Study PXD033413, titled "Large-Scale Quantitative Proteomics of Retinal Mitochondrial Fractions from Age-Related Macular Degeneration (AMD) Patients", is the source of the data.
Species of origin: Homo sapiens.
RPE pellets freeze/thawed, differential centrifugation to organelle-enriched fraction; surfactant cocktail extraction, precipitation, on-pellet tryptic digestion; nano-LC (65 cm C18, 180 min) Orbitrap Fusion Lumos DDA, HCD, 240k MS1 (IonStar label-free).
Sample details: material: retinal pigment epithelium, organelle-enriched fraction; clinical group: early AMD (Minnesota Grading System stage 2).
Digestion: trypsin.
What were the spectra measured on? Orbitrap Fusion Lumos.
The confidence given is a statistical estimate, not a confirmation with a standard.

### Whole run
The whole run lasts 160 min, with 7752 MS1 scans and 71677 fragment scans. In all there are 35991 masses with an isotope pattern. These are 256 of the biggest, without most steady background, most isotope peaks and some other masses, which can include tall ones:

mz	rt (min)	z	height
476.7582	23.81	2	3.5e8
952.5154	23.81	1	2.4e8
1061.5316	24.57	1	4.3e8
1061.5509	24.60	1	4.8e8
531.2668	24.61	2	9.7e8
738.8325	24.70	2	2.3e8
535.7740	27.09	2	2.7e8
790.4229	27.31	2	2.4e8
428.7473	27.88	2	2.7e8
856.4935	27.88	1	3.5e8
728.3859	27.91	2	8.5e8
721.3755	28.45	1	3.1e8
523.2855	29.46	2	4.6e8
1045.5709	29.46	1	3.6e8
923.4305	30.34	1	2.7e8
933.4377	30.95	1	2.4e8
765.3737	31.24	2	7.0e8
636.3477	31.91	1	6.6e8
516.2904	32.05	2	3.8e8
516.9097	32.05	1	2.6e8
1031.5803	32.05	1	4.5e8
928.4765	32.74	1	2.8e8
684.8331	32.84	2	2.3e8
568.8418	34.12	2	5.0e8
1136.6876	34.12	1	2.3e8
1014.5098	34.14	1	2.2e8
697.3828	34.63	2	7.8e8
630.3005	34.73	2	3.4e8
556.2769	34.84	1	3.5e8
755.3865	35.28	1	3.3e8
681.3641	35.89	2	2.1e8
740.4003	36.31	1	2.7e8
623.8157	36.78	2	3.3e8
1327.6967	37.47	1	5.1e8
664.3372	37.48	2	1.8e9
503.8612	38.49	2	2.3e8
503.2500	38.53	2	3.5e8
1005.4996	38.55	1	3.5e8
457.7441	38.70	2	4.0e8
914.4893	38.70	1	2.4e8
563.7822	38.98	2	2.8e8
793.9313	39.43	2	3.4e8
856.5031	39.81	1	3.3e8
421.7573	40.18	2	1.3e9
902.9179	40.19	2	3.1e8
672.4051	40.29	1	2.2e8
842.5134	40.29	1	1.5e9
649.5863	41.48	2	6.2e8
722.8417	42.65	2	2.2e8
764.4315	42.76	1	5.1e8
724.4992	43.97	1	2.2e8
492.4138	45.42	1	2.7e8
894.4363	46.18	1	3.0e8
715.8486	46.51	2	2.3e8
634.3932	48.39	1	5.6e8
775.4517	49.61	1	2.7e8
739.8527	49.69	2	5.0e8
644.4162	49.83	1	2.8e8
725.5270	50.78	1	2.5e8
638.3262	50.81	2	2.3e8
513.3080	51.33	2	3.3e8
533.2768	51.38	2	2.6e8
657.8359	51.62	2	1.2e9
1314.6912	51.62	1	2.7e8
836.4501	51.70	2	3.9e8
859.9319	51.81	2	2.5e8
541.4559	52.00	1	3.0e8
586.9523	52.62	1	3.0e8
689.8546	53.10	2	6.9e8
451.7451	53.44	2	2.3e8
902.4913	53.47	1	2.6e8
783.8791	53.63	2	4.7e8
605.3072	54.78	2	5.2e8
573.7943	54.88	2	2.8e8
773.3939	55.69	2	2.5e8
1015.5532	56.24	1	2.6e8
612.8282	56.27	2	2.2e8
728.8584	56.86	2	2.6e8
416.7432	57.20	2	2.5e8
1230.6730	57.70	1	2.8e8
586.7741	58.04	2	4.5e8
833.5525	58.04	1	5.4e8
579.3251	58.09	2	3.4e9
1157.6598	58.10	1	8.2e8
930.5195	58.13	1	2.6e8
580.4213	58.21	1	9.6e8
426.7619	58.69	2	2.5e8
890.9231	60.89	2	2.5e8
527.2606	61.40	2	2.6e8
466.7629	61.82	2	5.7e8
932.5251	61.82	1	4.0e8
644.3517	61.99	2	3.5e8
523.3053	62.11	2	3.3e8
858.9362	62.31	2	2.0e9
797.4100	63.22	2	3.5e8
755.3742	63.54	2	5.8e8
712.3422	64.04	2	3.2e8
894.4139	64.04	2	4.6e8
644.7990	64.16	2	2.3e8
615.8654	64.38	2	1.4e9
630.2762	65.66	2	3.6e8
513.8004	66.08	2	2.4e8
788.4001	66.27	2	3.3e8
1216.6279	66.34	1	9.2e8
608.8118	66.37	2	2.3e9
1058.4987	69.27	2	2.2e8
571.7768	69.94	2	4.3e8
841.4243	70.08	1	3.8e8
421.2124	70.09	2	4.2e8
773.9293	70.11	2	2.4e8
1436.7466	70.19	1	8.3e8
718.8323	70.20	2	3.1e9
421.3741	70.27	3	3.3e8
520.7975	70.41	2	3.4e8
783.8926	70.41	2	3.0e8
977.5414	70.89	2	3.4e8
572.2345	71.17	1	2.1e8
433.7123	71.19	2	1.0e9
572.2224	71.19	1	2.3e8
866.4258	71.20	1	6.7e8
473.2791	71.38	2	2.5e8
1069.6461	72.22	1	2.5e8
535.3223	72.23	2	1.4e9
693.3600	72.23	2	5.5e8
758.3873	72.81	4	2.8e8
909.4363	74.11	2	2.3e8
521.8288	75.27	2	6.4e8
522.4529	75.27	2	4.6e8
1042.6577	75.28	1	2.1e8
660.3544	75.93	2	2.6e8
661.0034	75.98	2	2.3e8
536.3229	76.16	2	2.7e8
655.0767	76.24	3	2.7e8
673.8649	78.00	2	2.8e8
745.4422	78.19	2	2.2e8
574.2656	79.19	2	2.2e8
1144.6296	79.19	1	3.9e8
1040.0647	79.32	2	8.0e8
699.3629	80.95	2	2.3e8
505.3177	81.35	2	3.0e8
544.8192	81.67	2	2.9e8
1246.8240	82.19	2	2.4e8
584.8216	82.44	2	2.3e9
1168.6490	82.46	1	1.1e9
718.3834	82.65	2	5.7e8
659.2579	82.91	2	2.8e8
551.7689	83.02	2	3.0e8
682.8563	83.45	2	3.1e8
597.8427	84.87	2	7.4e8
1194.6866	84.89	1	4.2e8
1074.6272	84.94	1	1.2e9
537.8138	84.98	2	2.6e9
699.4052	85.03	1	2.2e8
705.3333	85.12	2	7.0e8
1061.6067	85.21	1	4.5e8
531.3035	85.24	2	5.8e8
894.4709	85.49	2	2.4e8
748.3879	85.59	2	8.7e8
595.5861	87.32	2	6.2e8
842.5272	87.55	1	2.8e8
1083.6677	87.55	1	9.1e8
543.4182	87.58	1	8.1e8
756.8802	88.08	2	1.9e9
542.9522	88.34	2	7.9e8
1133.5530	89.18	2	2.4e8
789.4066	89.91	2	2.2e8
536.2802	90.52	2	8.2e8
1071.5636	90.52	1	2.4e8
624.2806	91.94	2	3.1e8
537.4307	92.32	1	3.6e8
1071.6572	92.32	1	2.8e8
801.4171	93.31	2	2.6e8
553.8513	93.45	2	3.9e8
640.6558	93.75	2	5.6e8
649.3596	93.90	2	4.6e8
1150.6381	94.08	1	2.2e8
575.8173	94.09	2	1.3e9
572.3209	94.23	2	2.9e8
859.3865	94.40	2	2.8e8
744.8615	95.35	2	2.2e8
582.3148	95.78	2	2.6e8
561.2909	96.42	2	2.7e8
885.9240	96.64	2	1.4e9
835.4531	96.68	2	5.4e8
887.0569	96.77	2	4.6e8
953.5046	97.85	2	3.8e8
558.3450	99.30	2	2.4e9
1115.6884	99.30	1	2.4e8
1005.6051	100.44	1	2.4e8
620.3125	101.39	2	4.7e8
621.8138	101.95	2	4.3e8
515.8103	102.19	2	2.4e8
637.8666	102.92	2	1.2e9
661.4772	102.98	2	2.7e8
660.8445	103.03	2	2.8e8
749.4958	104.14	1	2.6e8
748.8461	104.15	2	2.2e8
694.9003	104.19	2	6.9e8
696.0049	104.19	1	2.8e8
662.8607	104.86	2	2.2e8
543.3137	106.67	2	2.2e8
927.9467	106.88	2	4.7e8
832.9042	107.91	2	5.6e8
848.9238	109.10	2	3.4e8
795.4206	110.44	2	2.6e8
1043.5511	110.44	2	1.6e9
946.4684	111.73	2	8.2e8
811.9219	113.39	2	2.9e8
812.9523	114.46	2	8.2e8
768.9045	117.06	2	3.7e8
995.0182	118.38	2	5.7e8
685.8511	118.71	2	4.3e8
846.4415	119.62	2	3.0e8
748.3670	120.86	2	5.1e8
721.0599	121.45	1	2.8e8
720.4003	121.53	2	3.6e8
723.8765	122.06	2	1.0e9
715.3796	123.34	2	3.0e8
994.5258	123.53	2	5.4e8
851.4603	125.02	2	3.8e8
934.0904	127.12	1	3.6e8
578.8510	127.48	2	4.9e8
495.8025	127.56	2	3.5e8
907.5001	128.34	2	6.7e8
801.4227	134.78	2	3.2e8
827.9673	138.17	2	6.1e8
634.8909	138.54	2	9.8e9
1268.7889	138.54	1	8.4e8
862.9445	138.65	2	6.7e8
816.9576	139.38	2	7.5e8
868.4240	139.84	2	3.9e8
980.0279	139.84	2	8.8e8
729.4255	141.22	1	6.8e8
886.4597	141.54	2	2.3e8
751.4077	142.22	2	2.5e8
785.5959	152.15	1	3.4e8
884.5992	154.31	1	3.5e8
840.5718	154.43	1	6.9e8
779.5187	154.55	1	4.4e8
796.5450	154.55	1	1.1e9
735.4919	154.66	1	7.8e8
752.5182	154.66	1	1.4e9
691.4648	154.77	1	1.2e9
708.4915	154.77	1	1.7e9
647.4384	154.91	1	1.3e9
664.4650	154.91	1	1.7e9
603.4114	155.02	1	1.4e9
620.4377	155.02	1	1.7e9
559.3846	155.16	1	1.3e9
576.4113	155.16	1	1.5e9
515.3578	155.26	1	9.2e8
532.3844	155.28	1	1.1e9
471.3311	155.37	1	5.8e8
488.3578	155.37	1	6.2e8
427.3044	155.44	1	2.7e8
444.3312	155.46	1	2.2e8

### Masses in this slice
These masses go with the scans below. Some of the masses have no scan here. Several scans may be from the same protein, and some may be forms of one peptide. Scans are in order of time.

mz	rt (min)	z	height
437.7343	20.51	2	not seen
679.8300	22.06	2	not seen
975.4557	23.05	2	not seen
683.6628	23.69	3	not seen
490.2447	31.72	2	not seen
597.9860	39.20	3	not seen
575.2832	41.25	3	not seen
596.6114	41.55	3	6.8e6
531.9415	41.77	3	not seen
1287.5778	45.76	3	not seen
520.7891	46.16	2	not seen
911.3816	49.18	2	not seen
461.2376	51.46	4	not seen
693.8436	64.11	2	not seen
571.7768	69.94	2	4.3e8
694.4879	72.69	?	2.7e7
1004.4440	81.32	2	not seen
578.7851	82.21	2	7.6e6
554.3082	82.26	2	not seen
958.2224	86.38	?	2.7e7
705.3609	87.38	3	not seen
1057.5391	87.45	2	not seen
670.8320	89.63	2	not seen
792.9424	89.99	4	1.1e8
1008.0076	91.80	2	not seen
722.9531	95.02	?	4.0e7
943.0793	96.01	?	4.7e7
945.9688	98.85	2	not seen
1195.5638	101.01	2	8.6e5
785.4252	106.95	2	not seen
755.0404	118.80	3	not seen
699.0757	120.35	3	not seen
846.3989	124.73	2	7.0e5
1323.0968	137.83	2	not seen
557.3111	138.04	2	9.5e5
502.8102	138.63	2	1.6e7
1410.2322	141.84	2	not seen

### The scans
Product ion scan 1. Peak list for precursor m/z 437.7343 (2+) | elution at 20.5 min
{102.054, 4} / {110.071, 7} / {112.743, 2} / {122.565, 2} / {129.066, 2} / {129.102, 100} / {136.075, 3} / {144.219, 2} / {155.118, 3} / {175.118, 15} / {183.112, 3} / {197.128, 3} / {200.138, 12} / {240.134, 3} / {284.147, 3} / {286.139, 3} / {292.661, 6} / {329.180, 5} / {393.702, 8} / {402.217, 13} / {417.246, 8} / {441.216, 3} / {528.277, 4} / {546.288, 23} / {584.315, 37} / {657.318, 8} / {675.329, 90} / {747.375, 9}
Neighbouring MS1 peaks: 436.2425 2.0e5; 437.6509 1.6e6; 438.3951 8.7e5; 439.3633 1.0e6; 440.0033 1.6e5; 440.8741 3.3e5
Match: unknown

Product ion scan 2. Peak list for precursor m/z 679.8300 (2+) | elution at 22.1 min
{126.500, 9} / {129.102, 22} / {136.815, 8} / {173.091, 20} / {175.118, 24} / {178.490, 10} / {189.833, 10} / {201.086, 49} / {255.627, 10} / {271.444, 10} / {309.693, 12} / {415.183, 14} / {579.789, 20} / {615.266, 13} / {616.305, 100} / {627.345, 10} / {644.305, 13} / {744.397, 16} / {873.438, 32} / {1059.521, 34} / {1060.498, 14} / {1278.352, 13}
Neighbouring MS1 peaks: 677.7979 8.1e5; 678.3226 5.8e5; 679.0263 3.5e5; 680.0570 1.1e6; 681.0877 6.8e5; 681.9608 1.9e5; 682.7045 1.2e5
Match: AEVDAEKPGATDR
Reliability: 99%
Source protein: Rho guanine nucleotide exchange factor 1 (ARHGEF1, Q92888)
Interpreted peaks:
a2	173.09
y1	175.12
b2	201.09
b4	415.18
y11²⁺	579.79
b6	615.27
y6	616.31
y12²⁺	644.31
y7	744.40
y8	873.44

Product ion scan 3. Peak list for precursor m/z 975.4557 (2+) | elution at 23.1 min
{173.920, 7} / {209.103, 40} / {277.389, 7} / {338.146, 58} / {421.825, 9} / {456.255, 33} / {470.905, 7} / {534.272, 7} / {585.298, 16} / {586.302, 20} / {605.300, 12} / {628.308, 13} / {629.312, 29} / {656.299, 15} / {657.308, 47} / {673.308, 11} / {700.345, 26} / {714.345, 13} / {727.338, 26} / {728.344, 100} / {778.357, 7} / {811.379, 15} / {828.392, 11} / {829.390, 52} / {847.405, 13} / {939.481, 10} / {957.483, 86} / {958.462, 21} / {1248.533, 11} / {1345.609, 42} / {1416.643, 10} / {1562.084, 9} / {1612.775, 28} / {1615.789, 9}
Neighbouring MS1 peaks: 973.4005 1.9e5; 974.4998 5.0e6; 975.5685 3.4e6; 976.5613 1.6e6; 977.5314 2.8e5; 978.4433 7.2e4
Match: AHEPVAPPEDKESESEAK
Reliability: 90%
Source protein: Phosphatidate cytidylyltransferase 2 (CDS2, O95674)
Interpreted peaks:
b2	209.10
b3	338.15
b5	534.27
b6	605.30
y12²⁺	673.31
y12	1345.61
y13	1416.64
y15	1612.78

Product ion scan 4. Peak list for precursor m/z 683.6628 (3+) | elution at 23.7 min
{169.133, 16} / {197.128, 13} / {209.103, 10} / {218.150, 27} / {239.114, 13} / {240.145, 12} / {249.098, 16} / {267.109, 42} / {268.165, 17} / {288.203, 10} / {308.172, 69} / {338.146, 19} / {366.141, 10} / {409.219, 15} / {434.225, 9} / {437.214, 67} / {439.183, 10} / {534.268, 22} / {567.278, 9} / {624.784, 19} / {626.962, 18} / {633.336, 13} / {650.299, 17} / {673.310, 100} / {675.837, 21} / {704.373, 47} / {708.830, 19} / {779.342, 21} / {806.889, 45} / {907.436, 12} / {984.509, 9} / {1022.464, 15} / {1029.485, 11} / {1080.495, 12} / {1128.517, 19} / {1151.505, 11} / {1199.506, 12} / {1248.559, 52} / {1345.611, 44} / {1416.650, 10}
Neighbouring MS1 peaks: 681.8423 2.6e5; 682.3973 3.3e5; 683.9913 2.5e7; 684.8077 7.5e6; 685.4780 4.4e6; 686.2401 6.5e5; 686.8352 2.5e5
Compared with scan 3, this peptide measures about 99.07 Da heavier. The peaks in common include that scan's y12, y12²⁺ and y13. Moved by the same mass: scan 3's b2 to 308.17 (b3 here), b3 to 437.21 (b4 here), b5 to 633.34 (b6 here), b6 to 704.37 (b7 here).
Match: VAHEPVAPPEDKESESEAK
Reliability: 99%
Source protein: Phosphatidate cytidylyltransferase 2 (CDS2, O95674)
Interpreted peaks:
internal PV-CO	169.13
internal PV	197.13
y4-NH3²⁺	209.10
y2	218.15
internal HE-CO	239.11
internal HE-H2O	249.10
internal HE	267.11
internal PVA	268.17
b3	308.17
internal AHE	338.15
a4	409.22
y4	434.23
b4	437.21
internal PPED	439.18
b5	534.27
internal PPEDK	567.28
y11²⁺	624.78
y17³⁺	626.96
b6	633.34
y6	650.30
y12²⁺	673.31
b7	704.37
y13²⁺	708.83
y7	779.34
y15²⁺	806.89
y8	907.44
y9	1022.46
y10	1151.51
y11	1248.56
y12	1345.61
y13	1416.65

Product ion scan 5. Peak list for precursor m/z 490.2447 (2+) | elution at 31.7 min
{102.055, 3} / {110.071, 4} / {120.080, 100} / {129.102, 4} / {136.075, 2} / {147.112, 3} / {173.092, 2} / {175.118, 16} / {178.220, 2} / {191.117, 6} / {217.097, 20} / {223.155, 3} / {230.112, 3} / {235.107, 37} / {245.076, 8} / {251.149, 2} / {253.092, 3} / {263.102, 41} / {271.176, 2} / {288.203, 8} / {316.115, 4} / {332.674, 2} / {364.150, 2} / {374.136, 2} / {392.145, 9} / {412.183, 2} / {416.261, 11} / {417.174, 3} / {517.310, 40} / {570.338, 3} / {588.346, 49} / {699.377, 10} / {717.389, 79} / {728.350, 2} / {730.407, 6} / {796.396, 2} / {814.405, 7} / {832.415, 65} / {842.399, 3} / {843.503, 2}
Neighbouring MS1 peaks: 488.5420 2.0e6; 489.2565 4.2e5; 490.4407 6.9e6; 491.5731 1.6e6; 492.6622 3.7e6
Match: FDEATQLR
Reliability: 99%
Source protein: ATP-dependent 6-phosphofructokinase, liver type (PFKL, P17858)
Interpreted peaks:
E immonium	102.06
F immonium	120.08
internal AT	173.09
y1	175.12
internal TQ	230.11
a2	235.11
internal DE	245.08
b2	263.10
y2-NH3	271.18
y2	288.20
internal DEA	316.12
a3	364.15
b3-H2O	374.14
b3	392.15
y3	416.26
y4	517.31
y5-H2O	570.34
y5	588.35
y6-H2O	699.38
y6	717.39
y7-H2O	814.41
y7	832.42

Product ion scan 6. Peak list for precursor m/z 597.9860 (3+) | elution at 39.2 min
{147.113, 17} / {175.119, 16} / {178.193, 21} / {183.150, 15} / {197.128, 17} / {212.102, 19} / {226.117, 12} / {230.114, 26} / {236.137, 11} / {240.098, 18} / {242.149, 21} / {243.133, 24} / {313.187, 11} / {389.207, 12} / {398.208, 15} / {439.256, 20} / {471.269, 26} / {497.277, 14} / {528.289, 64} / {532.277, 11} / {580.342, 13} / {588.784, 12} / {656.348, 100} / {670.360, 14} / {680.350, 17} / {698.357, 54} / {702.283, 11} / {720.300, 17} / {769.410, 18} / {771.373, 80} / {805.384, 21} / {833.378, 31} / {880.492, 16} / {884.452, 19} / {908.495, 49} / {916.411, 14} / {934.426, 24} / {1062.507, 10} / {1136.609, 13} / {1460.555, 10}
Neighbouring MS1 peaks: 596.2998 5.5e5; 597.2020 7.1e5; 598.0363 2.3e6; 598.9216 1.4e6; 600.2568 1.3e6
Match: TARPGGGTPLLN(+0.98)GAGPGAAR
Reliability: 90%
Source protein: H(+)/Cl(-) exchange transporter 7 (CLCN7, P51798)
Interpreted peaks:
y1	175.12
internal PGG	212.10
internal AGP	226.12
y5²⁺	236.14
b9-H2O²⁺	389.21
b9²⁺	398.21
internal PLLN(+0.98)	439.26
y5	471.27
y6	528.29
y8	656.35
a8	670.36
b8-H2O	680.35
b8	698.36
y9	771.37
y10	884.45
b10	908.50
b12	1136.61

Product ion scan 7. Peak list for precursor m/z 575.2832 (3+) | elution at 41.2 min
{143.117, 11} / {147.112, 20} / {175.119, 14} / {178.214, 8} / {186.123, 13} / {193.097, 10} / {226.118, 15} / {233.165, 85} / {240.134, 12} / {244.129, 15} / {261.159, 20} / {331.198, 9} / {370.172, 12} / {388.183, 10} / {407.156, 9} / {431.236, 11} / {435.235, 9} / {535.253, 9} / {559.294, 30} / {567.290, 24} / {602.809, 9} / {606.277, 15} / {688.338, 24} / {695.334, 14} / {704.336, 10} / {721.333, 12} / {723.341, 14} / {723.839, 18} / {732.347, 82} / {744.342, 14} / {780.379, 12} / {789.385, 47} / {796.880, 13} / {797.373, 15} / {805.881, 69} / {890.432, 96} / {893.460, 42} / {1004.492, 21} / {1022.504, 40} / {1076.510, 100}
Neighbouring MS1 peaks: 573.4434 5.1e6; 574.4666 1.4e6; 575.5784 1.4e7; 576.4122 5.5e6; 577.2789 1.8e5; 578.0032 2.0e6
Match: IFGSN(+0.98)KWTTEQQQR
Reliability: 90%
Source protein: ADP-ribosylation factor-like protein 6-interacting protein 1 (ARL6IP1, Q15041)
Interpreted peaks:
y1	175.12
a2	233.17
internal N(+0.98)K	244.13
b2	261.16
internal GSN(+0.98)K	388.18
internal FGSN(+0.98)	407.16
y3	431.24
y4	559.29
y9²⁺	602.81
y5	688.34
y12-H2O²⁺	723.34
y12-NH3²⁺	723.84
y12²⁺	732.35
y6	789.39
y13-H2O²⁺	796.88
y13-NH3²⁺	797.37
y13²⁺	805.88
y7	890.43
y8	1076.51

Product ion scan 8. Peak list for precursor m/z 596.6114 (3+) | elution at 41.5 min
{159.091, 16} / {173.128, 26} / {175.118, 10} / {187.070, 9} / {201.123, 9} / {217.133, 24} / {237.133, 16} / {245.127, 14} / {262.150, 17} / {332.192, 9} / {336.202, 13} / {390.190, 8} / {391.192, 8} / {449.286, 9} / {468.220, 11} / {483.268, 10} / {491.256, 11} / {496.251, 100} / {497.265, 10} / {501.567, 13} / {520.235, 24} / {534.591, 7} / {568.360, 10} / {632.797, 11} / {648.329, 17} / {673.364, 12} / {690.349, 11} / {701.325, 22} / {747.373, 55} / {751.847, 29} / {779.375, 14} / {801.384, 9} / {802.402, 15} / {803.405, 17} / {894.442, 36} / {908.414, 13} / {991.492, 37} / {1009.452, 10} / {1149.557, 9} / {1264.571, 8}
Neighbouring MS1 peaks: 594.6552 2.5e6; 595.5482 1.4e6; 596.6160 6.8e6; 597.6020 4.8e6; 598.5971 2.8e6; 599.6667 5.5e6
Match: ADVTHDLQEMKEESR
Reliability: 99%
Source protein: Solute carrier family 2, facilitated glucose transporter member 1 (SLC2A1, P11166)
Interpreted peaks:
y1	175.12
b2	187.07
y2-NH3	245.13
y2	262.15
y6²⁺	390.19
y3	391.19
y12³⁺	501.57
y4	520.24
y13³⁺	534.59
y10²⁺	632.80
y5	648.33
y11²⁺	701.33
y12²⁺	751.85
y6	779.38
y13²⁺	801.38
y7	908.41
b9	1009.45
y9	1149.56
y10	1264.57

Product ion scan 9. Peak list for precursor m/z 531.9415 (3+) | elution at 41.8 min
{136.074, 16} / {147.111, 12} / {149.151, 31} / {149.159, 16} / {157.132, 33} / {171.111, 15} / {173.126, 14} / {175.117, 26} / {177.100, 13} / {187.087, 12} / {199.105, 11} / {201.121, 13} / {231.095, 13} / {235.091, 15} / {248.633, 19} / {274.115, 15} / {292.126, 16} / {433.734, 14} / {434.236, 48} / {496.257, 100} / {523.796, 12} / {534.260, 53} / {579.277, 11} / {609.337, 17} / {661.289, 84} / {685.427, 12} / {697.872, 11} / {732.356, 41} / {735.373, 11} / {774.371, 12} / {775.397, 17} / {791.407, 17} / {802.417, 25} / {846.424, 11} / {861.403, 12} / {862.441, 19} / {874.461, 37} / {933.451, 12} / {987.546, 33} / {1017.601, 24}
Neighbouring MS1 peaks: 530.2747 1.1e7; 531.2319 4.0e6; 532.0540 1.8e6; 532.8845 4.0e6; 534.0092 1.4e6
Match: LGHLQQGGAPTPFDR
Reliability: 85%
Source protein: ATP-dependent 6-phosphofructokinase, liver type (PFKL, P17858)
Interpreted peaks:
b2	171.11
y1	175.12
y4	534.26
y6	732.36
b8	791.41
b9	862.44

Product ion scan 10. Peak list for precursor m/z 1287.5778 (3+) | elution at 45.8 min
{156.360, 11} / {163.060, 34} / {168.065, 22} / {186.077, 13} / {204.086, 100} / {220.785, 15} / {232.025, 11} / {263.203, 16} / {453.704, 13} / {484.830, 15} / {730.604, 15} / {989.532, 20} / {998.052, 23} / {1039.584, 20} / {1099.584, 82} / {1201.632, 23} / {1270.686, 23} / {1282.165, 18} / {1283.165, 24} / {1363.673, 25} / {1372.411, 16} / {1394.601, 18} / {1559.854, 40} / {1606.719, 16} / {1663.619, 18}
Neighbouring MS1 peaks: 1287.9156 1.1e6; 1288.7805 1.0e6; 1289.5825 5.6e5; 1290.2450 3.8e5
Match: no peptide assigned

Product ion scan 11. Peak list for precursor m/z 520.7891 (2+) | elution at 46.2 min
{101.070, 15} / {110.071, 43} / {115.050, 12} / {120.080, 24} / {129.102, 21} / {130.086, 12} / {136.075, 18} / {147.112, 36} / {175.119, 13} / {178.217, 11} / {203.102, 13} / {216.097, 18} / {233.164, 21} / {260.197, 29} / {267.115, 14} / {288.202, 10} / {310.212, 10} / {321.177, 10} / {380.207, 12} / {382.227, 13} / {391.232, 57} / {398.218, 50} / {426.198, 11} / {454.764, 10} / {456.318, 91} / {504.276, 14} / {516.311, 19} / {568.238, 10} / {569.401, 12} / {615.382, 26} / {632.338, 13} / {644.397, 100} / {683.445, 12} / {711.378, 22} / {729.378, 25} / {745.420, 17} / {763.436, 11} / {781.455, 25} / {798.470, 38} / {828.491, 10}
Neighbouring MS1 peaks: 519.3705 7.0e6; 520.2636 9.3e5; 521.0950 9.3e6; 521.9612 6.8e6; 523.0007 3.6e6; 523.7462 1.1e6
Match: GGQDNIPVLK
Reliability: 99%
Source protein: Sodium/potassium-transporting ATPase subunit alpha-3 (ATP1A3, P13637)
Interpreted peaks:
Q immonium	101.07
b2	115.05
y1-H2O	129.10
y1-NH3	130.09
y1	147.11
y2	260.20
internal IPV	310.21
y8-H2O²⁺	454.76
y4	456.32
b6-NH3	568.24
y5	569.40
y6	683.45
y7	798.47

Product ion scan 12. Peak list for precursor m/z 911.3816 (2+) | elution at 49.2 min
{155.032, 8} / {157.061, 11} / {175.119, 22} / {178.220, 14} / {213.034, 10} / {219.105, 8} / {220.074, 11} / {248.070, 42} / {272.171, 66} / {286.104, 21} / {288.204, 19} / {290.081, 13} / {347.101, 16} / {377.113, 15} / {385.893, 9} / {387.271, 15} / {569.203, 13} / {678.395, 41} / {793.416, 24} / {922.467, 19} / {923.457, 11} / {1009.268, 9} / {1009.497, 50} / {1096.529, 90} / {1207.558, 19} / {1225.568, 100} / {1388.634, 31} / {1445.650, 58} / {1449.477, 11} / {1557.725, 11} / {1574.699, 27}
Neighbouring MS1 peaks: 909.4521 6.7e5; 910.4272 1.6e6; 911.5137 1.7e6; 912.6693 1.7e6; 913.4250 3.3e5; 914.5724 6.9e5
Match: SC(+57.02)EGYESSEDQYVLR
Reliability: 99%
Source protein: Store-operated calcium entry-associated regulatory factor (SARAF, Q96BY9)
Interpreted peaks:
y1	175.12
a2	220.07
b2	248.07
y2	288.20
internal C(+57.02)E	290.08
internal C(+57.02)EG	347.10
b3	377.11
y3	387.27
y5	678.40
y6	793.42
y7	922.47
y8	1009.50
y9	1096.53
y10-H2O	1207.56
y10	1225.57
y11	1388.63
y12	1445.65
y13	1574.70

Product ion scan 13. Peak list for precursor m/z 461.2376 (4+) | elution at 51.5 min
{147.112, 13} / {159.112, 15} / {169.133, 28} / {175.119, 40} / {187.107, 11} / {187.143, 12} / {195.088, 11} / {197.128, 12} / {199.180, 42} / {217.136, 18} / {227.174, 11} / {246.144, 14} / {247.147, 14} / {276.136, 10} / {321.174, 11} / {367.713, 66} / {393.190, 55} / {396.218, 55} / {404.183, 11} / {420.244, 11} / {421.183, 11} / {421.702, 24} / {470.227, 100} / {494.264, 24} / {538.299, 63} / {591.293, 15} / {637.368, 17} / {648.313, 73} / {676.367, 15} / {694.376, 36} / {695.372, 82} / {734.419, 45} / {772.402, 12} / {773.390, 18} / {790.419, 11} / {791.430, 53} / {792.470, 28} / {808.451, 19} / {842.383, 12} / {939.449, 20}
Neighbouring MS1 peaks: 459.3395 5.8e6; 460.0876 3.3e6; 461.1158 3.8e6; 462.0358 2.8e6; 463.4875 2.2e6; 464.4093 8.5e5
Match: IKDFANTIPGHGGIMDR
Reliability: 99%
Source protein: Phosphatidate cytidylyltransferase 2 (CDS2, O95674) (or a close relative)
Interpreted peaks:
y1	175.12
y7²⁺	393.19
y3	421.18
y8²⁺	421.70
y9²⁺	470.23
y5	591.29
y6	648.31
b7-H2O	772.40
b7-NH3	773.39
b7	790.42
y8	842.38
y9	939.45

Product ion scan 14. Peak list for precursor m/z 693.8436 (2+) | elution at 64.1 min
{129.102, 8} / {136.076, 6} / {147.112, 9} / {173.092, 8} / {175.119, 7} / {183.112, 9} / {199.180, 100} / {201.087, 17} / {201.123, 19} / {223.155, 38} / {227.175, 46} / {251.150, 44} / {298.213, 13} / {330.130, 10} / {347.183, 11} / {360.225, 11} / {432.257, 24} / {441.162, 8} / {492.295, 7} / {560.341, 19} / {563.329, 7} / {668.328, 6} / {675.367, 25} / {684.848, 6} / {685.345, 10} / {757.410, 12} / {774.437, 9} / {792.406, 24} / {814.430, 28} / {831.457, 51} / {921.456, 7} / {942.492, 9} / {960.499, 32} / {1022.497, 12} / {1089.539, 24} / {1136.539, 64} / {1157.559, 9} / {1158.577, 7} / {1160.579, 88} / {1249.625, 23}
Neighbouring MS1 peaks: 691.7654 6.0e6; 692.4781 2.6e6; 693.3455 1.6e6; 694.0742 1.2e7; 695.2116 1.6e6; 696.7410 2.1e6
Match: HLNTEPMEIFR
Reliability: 99%
Source protein: Signal transducer and activator of transcription 2 (STAT2, P52630)
Interpreted peaks:
y1	175.12
a2	223.16
b2	251.15
b3-H2O	347.18
y6	792.41
y7	921.46
y8	1022.50
y9	1136.54
y10	1249.63
Likely also present: LIAEEGVDSLNVK, 2+, precursor 693.88. Ions: y1 147.11, b2 227.18, b3 298.21, y3 360.23, y5 560.34, y6 675.37, y7 774.44, y8 831.46, y9 960.50, y10 1089.54, y11 1160.58

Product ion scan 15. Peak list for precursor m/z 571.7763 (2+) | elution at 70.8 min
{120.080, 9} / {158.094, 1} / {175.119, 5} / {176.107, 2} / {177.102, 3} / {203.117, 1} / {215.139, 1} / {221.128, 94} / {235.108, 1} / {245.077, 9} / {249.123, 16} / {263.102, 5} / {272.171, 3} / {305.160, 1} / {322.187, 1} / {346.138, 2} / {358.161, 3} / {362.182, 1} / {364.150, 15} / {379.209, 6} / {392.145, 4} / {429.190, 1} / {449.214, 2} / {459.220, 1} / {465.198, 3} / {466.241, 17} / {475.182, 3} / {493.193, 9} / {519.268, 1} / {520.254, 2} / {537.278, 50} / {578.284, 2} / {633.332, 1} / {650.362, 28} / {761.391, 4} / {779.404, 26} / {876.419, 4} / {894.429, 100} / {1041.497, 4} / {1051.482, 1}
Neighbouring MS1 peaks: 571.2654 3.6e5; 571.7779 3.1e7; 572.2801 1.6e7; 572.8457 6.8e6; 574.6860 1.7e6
Match: TFDEIASGFR
Reliability: 99%
Source protein: Solute carrier family 2, facilitated glucose transporter member 1 (SLC2A1, P11166)
Interpreted peaks:
F immonium	120.08
y1-NH3	158.09
y1	175.12
a2	221.13
internal FD-CO	235.11
internal DE	245.08
b2	249.12
internal FD	263.10
y2-NH3	305.16
y2	322.19
b3-H2O	346.14
internal DEI	358.16
y3-NH3	362.18
b3	364.15
y3	379.21
internal FDE	392.15
y4-NH3	449.21
a4	465.20
y4	466.24
b4-H2O	475.18
b4	493.19
y5-H2O	519.27
y5-NH3	520.25
y5	537.28
y6-NH3	633.33
y6	650.36
y7-H2O	761.39
y7	779.40
y8-H2O	876.42
y8	894.43
y9	1041.50

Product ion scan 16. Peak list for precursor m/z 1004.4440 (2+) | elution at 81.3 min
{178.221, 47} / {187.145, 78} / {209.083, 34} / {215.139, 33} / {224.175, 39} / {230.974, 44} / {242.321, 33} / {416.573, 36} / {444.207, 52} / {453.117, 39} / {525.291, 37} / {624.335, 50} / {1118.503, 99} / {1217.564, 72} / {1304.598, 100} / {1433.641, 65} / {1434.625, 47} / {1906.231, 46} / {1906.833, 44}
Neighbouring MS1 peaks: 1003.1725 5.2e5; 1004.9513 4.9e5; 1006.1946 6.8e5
Match: TLNDMESVDSEYYNSLK
Reliability: 99%
Source protein: E3 ubiquitin-protein ligase NEDD4-like (NEDD4L, Q96PU5)
Interpreted peaks:
a2	187.15
b2	215.14
b4	444.21
y5	624.34
y9	1118.50
y10	1217.56
y11	1304.60
y12	1433.64
y16	1906.83

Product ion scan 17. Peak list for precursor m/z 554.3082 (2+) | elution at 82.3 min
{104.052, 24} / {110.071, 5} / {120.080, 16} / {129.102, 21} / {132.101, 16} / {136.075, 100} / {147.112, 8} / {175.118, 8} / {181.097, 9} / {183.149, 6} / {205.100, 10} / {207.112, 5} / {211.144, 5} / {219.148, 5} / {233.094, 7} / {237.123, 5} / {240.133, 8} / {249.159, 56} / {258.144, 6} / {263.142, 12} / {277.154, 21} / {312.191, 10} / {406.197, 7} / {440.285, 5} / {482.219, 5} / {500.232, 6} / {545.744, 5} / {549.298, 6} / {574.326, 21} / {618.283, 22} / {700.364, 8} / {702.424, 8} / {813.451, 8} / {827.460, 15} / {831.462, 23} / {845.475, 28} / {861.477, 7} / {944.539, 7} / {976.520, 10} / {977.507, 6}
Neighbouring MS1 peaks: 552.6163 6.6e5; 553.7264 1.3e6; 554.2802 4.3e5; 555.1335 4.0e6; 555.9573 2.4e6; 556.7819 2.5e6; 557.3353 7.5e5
Match: YLEKPITML
Reliability: 99%
Source protein: Dihydrolipoyllysine-residue acetyltransferase component of pyruvate dehydrogenase complex, mitochondrial (DLAT, P10515)
Interpreted peaks:
M immonium	104.05
y1	132.10
Y immonium	136.08
internal PI-CO	183.15
internal TM-CO	205.10
internal PI	211.14
internal TM	233.09
internal EK-H2O	240.13
a2	249.16
internal EK	258.14
y2	263.14
b2	277.15
internal PIT	312.19
b3	406.20
internal KPIT	440.29
y5	574.33
y6	702.42
y7-H2O	813.45
b7-H2O	827.46
y7	831.46
b7	845.48
y8	944.54
b8	976.52

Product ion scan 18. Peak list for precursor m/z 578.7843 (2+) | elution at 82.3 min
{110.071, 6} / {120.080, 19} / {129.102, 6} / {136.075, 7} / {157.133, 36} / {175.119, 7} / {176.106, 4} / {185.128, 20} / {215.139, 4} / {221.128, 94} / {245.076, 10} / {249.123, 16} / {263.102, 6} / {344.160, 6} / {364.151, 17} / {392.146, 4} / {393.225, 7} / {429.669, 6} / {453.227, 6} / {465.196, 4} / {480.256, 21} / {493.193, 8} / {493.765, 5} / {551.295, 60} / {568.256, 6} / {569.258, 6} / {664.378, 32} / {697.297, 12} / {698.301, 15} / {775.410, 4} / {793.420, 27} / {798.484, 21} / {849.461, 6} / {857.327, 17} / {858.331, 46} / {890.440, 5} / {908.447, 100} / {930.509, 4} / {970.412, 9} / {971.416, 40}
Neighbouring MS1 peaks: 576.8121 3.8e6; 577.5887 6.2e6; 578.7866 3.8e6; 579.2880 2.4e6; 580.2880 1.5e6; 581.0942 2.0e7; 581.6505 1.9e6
Match: TFDEIASGFR(+14.02)
Reliability: 45%
Source protein: Solute carrier family 2, facilitated glucose transporter member 1 (SLC2A1, P11166), if the peptide is right
Interpreted peaks:
F immonium	120.08
internal IA-CO	157.13
internal IA	185.13
a2	221.13
internal DE	245.08
b2	249.12
internal FD	263.10
b3	364.15
internal FDE	392.15
y3	393.23
a4	465.20
y4	480.26
b4	493.19
y5	551.30
y6	664.38
y7-H2O	775.41
y7	793.42
y8-H2O	890.44
y8	908.45

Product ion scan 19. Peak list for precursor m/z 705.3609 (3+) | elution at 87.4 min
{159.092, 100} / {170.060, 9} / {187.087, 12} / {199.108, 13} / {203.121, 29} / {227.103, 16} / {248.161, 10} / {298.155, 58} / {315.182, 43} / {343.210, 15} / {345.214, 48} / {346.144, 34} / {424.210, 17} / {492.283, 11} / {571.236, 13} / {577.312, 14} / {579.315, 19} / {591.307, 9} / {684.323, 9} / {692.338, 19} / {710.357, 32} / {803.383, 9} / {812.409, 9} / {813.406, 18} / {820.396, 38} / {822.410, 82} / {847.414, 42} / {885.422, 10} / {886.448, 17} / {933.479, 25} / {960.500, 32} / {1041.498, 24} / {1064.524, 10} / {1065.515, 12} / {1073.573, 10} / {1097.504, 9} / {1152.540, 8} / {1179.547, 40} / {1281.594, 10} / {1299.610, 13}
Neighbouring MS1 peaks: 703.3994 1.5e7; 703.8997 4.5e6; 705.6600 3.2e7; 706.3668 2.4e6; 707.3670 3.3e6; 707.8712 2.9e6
Match: GVWKPETNEILHMSFPTK
Reliability: 99%
Source protein: Trimeric intracellular cation channel type A (TMEM38A, Q9H6F2)
Interpreted peaks:
W immonium	159.09
internal PT	199.11
internal PE	227.10
y2	248.16
a3	315.18
y3	345.21
y7²⁺	424.21
y4	492.28
internal PETNE	571.24
y5	579.32
y15³⁺	591.31
internal PETNEI	684.32
y6-H2O	692.34
y6	710.36
b14-NH3²⁺	803.38
y14-H2O²⁺	813.41
y14²⁺	822.41
y7	847.41
y15²⁺	886.45
y8	960.50
b9	1041.50
y9	1073.57
Likely also present: MVDMLQDSFPAR, 2+, precursor 705.33. Ions: y3 343.21, b3 346.14, y5 577.31, y7 820.40, y8 933.48, y9 1064.52, y10 1179.55

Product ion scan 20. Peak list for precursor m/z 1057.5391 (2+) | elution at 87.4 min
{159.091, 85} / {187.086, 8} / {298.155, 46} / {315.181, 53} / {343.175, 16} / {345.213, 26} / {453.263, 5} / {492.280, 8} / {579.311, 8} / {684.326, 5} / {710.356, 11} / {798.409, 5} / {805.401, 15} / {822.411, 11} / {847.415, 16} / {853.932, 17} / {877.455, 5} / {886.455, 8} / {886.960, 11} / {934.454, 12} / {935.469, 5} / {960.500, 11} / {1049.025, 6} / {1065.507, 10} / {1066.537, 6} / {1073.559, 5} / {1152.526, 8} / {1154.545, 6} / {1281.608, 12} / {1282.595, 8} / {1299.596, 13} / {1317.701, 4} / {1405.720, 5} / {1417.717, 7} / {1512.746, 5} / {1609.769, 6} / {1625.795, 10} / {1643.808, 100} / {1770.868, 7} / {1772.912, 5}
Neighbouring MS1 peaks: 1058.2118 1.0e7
The same neutral mass as scan 19, in a different charge state and at about the same time. Recurring here: that scan's y3, y4, y5, y6, y7, y8, y14²⁺ and y15²⁺.
Match: GVWKPETNEILHMSFPTK
Reliability: 99%
Source protein: Trimeric intracellular cation channel type A (TMEM38A, Q9H6F2)
Interpreted peaks:
W immonium	159.09
a3	315.18
b3	343.18
y3	345.21
b4-H2O	453.26
y4	492.28
y5	579.31
y6	710.36
b7	798.41
y14²⁺	822.41
y7	847.42
y15-H2O²⁺	877.46
y15²⁺	886.46
y15²⁺ isotope	886.96
y8	960.50
precursor-NH3²⁺	1049.03
y12	1417.72
y14-H2O	1625.80
y14	1643.81

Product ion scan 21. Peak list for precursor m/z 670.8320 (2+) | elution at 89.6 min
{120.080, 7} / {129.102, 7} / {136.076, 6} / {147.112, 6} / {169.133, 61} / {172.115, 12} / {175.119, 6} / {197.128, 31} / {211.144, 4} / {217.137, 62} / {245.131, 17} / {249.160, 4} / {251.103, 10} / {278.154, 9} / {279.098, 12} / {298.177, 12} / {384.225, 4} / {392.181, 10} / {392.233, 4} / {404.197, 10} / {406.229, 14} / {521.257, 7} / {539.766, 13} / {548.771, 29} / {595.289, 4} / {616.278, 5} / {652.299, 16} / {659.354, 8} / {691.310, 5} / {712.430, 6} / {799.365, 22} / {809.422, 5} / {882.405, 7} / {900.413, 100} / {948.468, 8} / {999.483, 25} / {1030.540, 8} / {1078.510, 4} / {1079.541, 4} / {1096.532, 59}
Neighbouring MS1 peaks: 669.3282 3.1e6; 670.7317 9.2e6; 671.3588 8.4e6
Match: MLPVTFMDGTTK
Reliability: 99%
Source protein: Unconventional myosin-VIIa (MYO7A, Q13402)
Interpreted peaks:
F immonium	120.08
y1-H2O	129.10
y1	147.11
internal PV-CO	169.13
internal PV	197.13
internal LP	211.14
a2	217.14
b2	245.13
internal PVT	298.18
y4	406.23
y5	521.26
y10-H2O²⁺	539.77
y10²⁺	548.77
y6	652.30
internal PVTFMD	691.31
y7	799.37
y8-H2O	882.41
y8	900.41
y9	999.48
y10	1096.53

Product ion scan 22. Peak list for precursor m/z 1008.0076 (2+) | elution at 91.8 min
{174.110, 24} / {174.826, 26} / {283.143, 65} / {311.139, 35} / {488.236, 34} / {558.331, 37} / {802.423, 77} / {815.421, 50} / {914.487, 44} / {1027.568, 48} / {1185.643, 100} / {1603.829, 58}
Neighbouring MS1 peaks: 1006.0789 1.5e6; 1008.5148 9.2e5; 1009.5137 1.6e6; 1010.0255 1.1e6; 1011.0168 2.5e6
Match: FYTPTGYGTLVQEGGSPIK
Reliability: 90%
Source protein: Succinyl-CoA:3-ketoacid coenzyme A transferase 1, mitochondrial (OXCT1, P55809)
Interpreted peaks:
a2	283.14
b2	311.14
y6	558.33
y16²⁺	802.42
y8	815.42
y9	914.49
y10	1027.57
y12	1185.64
y16	1603.83

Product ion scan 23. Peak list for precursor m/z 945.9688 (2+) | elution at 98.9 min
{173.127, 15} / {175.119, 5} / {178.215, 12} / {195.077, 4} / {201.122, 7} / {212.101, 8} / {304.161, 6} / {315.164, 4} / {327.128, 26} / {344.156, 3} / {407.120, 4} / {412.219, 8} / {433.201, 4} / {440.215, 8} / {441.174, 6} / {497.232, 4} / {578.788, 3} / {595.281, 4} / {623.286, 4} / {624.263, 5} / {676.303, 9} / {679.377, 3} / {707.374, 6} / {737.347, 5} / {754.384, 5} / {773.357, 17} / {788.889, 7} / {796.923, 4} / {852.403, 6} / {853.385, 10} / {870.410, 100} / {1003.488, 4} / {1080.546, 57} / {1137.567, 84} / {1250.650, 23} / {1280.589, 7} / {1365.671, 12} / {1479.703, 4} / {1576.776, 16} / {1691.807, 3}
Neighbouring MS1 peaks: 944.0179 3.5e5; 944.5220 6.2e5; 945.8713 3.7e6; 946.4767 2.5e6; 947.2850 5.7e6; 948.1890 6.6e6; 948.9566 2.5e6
Match: SLNPNDLGPLPPGWEER
Reliability: 99%
Source protein: E3 ubiquitin-protein ligase NEDD4-like (NEDD4L, Q96PU5)
Interpreted peaks:
a2	173.13
y1	175.12
b2	201.12
internal NP	212.10
y2	304.16
b3	315.16
internal PND	327.13
b4	412.22
y3	433.20
internal PNDL	440.22
internal NPND	441.17
internal PNDLG	497.23
b6-NH3	624.26
y5	676.30
b7-NH3	737.35
y6	773.36
y14²⁺	788.89
y7-H2O	852.40
y7-NH3	853.39
y7	870.41
y9	1080.55
y10	1137.57
y11	1250.65
y12	1365.67
y14	1576.78

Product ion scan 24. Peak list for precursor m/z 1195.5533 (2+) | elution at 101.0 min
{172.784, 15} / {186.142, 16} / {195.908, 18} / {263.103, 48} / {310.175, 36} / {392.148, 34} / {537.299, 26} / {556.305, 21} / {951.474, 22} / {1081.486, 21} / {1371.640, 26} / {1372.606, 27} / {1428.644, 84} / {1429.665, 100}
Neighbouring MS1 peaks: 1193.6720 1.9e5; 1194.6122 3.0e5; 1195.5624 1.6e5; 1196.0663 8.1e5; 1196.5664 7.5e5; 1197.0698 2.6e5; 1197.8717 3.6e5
Match: FDEATQLR(+0.98)GGSFENNWNIYK
Reliability: 85%
Source protein: ATP-dependent 6-phosphofructokinase, liver type (PFKL, P17858)
Interpreted peaks:
b2	263.10
y2	310.18
b3	392.15
y4	537.30
y7	951.47
y11	1371.64
y12	1428.64

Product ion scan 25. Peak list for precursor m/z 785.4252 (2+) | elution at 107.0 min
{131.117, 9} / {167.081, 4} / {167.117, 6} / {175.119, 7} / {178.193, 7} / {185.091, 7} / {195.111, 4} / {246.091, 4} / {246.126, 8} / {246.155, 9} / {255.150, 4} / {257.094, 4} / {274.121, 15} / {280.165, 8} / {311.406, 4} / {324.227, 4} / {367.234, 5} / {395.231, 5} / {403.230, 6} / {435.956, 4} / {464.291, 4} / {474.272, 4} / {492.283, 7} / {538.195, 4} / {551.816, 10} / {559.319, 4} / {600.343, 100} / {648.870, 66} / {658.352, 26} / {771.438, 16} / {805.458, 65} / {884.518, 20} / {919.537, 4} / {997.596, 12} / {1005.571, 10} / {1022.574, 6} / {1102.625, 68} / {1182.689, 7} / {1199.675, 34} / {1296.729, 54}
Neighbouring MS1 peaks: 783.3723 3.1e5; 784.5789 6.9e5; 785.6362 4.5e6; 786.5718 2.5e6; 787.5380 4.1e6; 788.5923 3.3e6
Match: IC(+57.02)PPPSIPTFATLR
Reliability: 90%
Source protein: Beta-2-glycoprotein 1 (APOH, P02749)
Interpreted peaks:
internal PS-H2O	167.08
internal PP-CO	167.12
y1	175.12
internal PS	185.09
internal PP	195.11
a2	246.13
b2	274.12
internal PPSI	395.23
y7²⁺	403.23
internal PPPSI	492.28
y10²⁺	551.82
y11²⁺	600.34
y12²⁺	648.87
y7	805.46
y9	1005.57
y10	1102.63
y11	1199.68
y12	1296.73

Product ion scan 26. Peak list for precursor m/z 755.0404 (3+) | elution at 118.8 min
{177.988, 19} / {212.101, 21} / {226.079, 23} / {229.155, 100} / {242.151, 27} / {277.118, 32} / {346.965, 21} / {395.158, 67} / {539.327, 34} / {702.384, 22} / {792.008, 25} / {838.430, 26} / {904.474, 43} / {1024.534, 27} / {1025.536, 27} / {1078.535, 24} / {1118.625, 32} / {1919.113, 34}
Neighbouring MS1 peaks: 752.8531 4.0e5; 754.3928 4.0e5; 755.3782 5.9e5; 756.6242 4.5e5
Match: unknown

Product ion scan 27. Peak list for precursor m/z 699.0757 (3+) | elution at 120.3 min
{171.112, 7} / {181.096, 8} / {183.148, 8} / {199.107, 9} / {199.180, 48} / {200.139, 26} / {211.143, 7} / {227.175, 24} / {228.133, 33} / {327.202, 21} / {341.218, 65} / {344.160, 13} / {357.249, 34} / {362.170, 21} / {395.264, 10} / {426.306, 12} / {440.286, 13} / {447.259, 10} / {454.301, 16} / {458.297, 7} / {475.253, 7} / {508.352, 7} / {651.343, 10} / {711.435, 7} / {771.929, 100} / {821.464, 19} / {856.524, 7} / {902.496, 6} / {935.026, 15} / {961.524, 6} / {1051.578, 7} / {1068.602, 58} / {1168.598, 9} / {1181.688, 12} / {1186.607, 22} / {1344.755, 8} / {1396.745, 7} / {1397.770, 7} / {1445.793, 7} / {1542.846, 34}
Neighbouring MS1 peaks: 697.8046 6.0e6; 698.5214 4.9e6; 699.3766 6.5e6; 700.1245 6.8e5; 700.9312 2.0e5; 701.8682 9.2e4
Match: LLNLVPTYIPDREITPLK
Reliability: 99%
Source protein: Unconventional myosin-VIIa (MYO7A, Q13402)
Interpreted peaks:
internal PT-CO	171.11
internal PT-H2O	181.10
internal IP-CO	183.15
internal PT	199.11
a2	199.18
internal LN-CO	200.14
internal IP	211.14
b2	227.18
internal LN	228.13
internal NLV	327.20
b3	341.22
internal PTY-H2O	344.16
y3	357.25
internal PTY	362.17
a4	426.31
y4-H2O	440.29
b4	454.30
y4	458.30
internal PTYI	475.25
y13²⁺	771.93
y14²⁺	821.46
y7	856.52
y16²⁺	935.03
y9-NH3	1051.58
y9	1068.60
y10	1181.69
y11	1344.76
y12	1445.79
y13	1542.85

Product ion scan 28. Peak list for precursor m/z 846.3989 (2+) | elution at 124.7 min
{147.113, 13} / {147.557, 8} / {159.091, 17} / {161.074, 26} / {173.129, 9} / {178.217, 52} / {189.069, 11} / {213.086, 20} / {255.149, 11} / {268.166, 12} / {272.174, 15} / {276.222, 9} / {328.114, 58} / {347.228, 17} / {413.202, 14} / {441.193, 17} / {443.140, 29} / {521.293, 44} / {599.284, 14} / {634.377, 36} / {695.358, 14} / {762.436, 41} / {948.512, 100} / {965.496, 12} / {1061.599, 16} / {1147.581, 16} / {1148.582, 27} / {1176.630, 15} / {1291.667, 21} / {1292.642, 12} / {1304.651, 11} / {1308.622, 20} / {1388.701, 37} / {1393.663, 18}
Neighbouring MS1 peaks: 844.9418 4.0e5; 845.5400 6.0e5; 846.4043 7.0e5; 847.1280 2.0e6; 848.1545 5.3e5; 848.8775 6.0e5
Match: GMDPDDIWQLSSSLK
Reliability: 99%
Source protein: Signal peptidase complex subunit 2 (SPCS2, Q15005)
Interpreted peaks:
y1	147.11
W immonium	159.09
a2	161.07
b2	189.07
internal DP	213.09
internal DPD	328.11
y3	347.23
internal DPDD	443.14
y5	521.29
y6	634.38
y7	762.44
y8	948.51
y9	1061.60
y10	1176.63
y11	1291.67
y12	1388.70

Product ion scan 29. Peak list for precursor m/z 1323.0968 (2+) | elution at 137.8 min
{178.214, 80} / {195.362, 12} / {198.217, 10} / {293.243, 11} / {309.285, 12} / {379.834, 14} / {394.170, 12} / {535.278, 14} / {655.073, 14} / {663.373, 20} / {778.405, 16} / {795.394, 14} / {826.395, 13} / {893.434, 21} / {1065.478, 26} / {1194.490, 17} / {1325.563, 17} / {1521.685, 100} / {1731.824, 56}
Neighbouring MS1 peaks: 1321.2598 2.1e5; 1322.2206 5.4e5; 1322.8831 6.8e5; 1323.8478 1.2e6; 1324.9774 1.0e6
Match: YTFC(+57.02)PTGSPIPVMEGDDDIEVFR
Reliability: 90%
Source protein: Bis(monoacylglycero)phosphate synthase CLN5 (CLN5, O75503)
Interpreted peaks:
b3-H2O	394.17
y5	663.37
y6	778.41
y7	893.43
y9	1065.48
y11	1325.56
y13	1521.69
y15	1731.82

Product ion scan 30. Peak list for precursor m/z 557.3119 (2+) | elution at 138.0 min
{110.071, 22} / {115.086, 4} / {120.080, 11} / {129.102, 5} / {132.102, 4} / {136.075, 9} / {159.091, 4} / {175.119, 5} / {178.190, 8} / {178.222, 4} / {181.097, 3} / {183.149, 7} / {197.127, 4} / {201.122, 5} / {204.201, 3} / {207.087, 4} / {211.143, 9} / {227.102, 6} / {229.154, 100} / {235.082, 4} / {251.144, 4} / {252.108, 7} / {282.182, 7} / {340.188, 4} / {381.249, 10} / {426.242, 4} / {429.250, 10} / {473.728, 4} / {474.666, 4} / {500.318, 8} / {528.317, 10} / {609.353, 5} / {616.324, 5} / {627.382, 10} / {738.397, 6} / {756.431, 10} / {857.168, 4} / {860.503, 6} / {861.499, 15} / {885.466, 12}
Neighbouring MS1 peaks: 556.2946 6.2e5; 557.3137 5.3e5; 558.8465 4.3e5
Match: FPLAVVEEPI
Reliability: 99%
Source protein: Trafficking protein particle complex subunit 8 (TRAPPC8, Q9Y2L5)
Interpreted peaks:
F immonium	120.08
y1	132.10
y2-H2O	211.14
internal EP	227.10
y2	229.15
internal PLA	282.18
y3-H2O	340.19
internal PLAV	381.25
b4	429.25
b5	528.32
b6	627.38
y7-H2O	738.40
b7	756.43
b8	885.47

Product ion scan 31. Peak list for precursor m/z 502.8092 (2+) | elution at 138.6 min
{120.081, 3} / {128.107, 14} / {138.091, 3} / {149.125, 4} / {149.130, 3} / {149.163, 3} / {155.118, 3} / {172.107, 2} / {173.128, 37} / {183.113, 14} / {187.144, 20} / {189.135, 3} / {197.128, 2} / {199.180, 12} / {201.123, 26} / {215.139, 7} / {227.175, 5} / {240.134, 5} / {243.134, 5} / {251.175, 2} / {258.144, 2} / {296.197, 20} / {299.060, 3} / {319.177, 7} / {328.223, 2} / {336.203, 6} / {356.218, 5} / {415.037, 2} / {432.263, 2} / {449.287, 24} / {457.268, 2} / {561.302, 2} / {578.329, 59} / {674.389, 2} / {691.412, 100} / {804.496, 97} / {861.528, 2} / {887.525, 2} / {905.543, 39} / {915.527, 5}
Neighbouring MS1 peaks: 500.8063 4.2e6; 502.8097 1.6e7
Match: VTILELFR(+14.02)
Reliability: 90%
Source protein: Solute carrier family 2, facilitated glucose transporter member 1 (SLC2A1, P11166)
Interpreted peaks:
F immonium	120.08
y1-NH3	172.11
a2	173.13
b2-H2O	183.11
internal TI-CO	187.14
y1	189.14
internal TI-H2O	197.13
internal IL-CO	199.18
b2	201.12
internal TI	215.14
internal IL	227.18
internal LE	243.13
b3-H2O	296.20
y2-NH3	319.18
internal TIL	328.22
y2	336.20
internal ILE	356.22
y3-NH3	432.26
y3	449.29
internal TILE	457.27
y4-NH3	561.30
y4	578.33
y5-NH3	674.39
y5	691.41
y6	804.50
y7	905.54

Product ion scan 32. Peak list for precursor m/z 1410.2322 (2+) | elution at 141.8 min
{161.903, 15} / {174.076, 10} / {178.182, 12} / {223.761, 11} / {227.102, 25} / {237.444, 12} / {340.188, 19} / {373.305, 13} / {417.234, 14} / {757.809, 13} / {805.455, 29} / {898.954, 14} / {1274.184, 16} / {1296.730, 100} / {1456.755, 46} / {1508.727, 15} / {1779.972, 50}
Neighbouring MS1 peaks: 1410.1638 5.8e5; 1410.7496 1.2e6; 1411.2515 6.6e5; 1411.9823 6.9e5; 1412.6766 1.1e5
Match: WSPELPVC(+57.02)APIIC(+57.02)PPPSIPTFATLR
Reliability: 60%
Source protein: Beta-2-glycoprotein 1 (APOH, P02749), if the peptide is right
Interpreted peaks:
internal PE	227.10
internal PEL	340.19
y7	805.46
y12	1296.73
y13	1456.76
y16	1779.97

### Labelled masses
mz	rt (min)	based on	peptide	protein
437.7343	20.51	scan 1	not assigned	-
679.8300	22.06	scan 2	AEVDAEKPGATDR	ARHGEF1
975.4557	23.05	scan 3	AHEPVAPPEDKESESEAK	CDS2
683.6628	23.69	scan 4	VAHEPVAPPEDKESESEAK	CDS2
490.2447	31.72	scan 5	FDEATQLR	PFKL
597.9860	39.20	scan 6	TARPGGGTPLLN(+0.98)GAGPGAAR	CLCN7
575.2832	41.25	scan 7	IFGSN(+0.98)KWTTEQQQR	ARL6IP1
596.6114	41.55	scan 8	ADVTHDLQEMKEESR	SLC2A1
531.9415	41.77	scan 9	LGHLQQGGAPTPFDR	PFKL
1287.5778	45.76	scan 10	not assigned	-
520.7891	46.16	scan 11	GGQDNIPVLK	ATP1A3
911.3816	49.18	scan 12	SC(+57.02)EGYESSEDQYVLR	SARAF
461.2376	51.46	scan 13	IKDFANTIPGHGGIMDR	CDS2 (or a close relative)
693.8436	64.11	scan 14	HLNTEPMEIFR	STAT2
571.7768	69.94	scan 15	TFDEIASGFR	SLC2A1
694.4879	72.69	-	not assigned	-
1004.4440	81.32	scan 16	TLNDMESVDSEYYNSLK	NEDD4L
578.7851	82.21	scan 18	TFDEIASGFR(+14.02) (only a guess)	SLC2A1, if the peptide is right
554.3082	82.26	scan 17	YLEKPITML	DLAT
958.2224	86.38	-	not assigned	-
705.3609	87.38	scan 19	GVWKPETNEILHMSFPTK	TMEM38A
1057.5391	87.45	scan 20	GVWKPETNEILHMSFPTK	TMEM38A
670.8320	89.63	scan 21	MLPVTFMDGTTK	MYO7A
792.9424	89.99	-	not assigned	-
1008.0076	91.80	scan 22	FYTPTGYGTLVQEGGSPIK	OXCT1
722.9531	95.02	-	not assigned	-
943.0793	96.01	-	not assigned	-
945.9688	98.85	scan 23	SLNPNDLGPLPPGWEER	NEDD4L
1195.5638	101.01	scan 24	FDEATQLR(+0.98)GGSFENNWNIYK	PFKL
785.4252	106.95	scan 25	IC(+57.02)PPPSIPTFATLR	APOH
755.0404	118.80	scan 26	not assigned	-
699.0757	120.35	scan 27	LLNLVPTYIPDREITPLK	MYO7A
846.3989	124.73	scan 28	GMDPDDIWQLSSSLK	SPCS2
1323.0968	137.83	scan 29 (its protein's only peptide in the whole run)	YTFC(+57.02)PTGSPIPVMEGDDDIEVFR	CLN5 (rests on one peptide)
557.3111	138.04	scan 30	FPLAVVEEPI	TRAPPC8
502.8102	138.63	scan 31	VTILELFR(+14.02)	SLC2A1
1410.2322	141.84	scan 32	WSPELPVC(+57.02)APIIC(+57.02)PPPSIPTFATLR (uncertain)	APOH, if the peptide is right

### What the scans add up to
- Scans 3, 4 and 13: 3 peptides of Phosphatidate cytidylyltransferase 2 (CDS2, O95674). These scans cover residues 8-26 and 366-382 of its 445 residues. 1 of the peptides could also come from a close relative.
- Scans 5, 9 and 24: 3 peptides of ATP-dependent 6-phosphofructokinase, liver type (PFKL, P17858). These scans cover residues 367-386 and 658-672 of its 780 residues.
- Scans 8, 15 and 31: 3 peptides of Solute carrier family 2, facilitated glucose transporter member 1 (SLC2A1, P11166). These scans cover residues 235-249, 257-264 and 459-468 of its 492 residues. Scan 18 may belong here too.
- Scans 16 and 23: 2 peptides of E3 ubiquitin-protein ligase NEDD4-like (NEDD4L, Q96PU5). These scans cover residues 541-557 and 745-761 of its 975 residues.
- Scans 21 and 27: 2 peptides of Unconventional myosin-VIIa (MYO7A, Q13402). These scans cover residues 1259-1270 and 1409-1426 of its 2215 residues.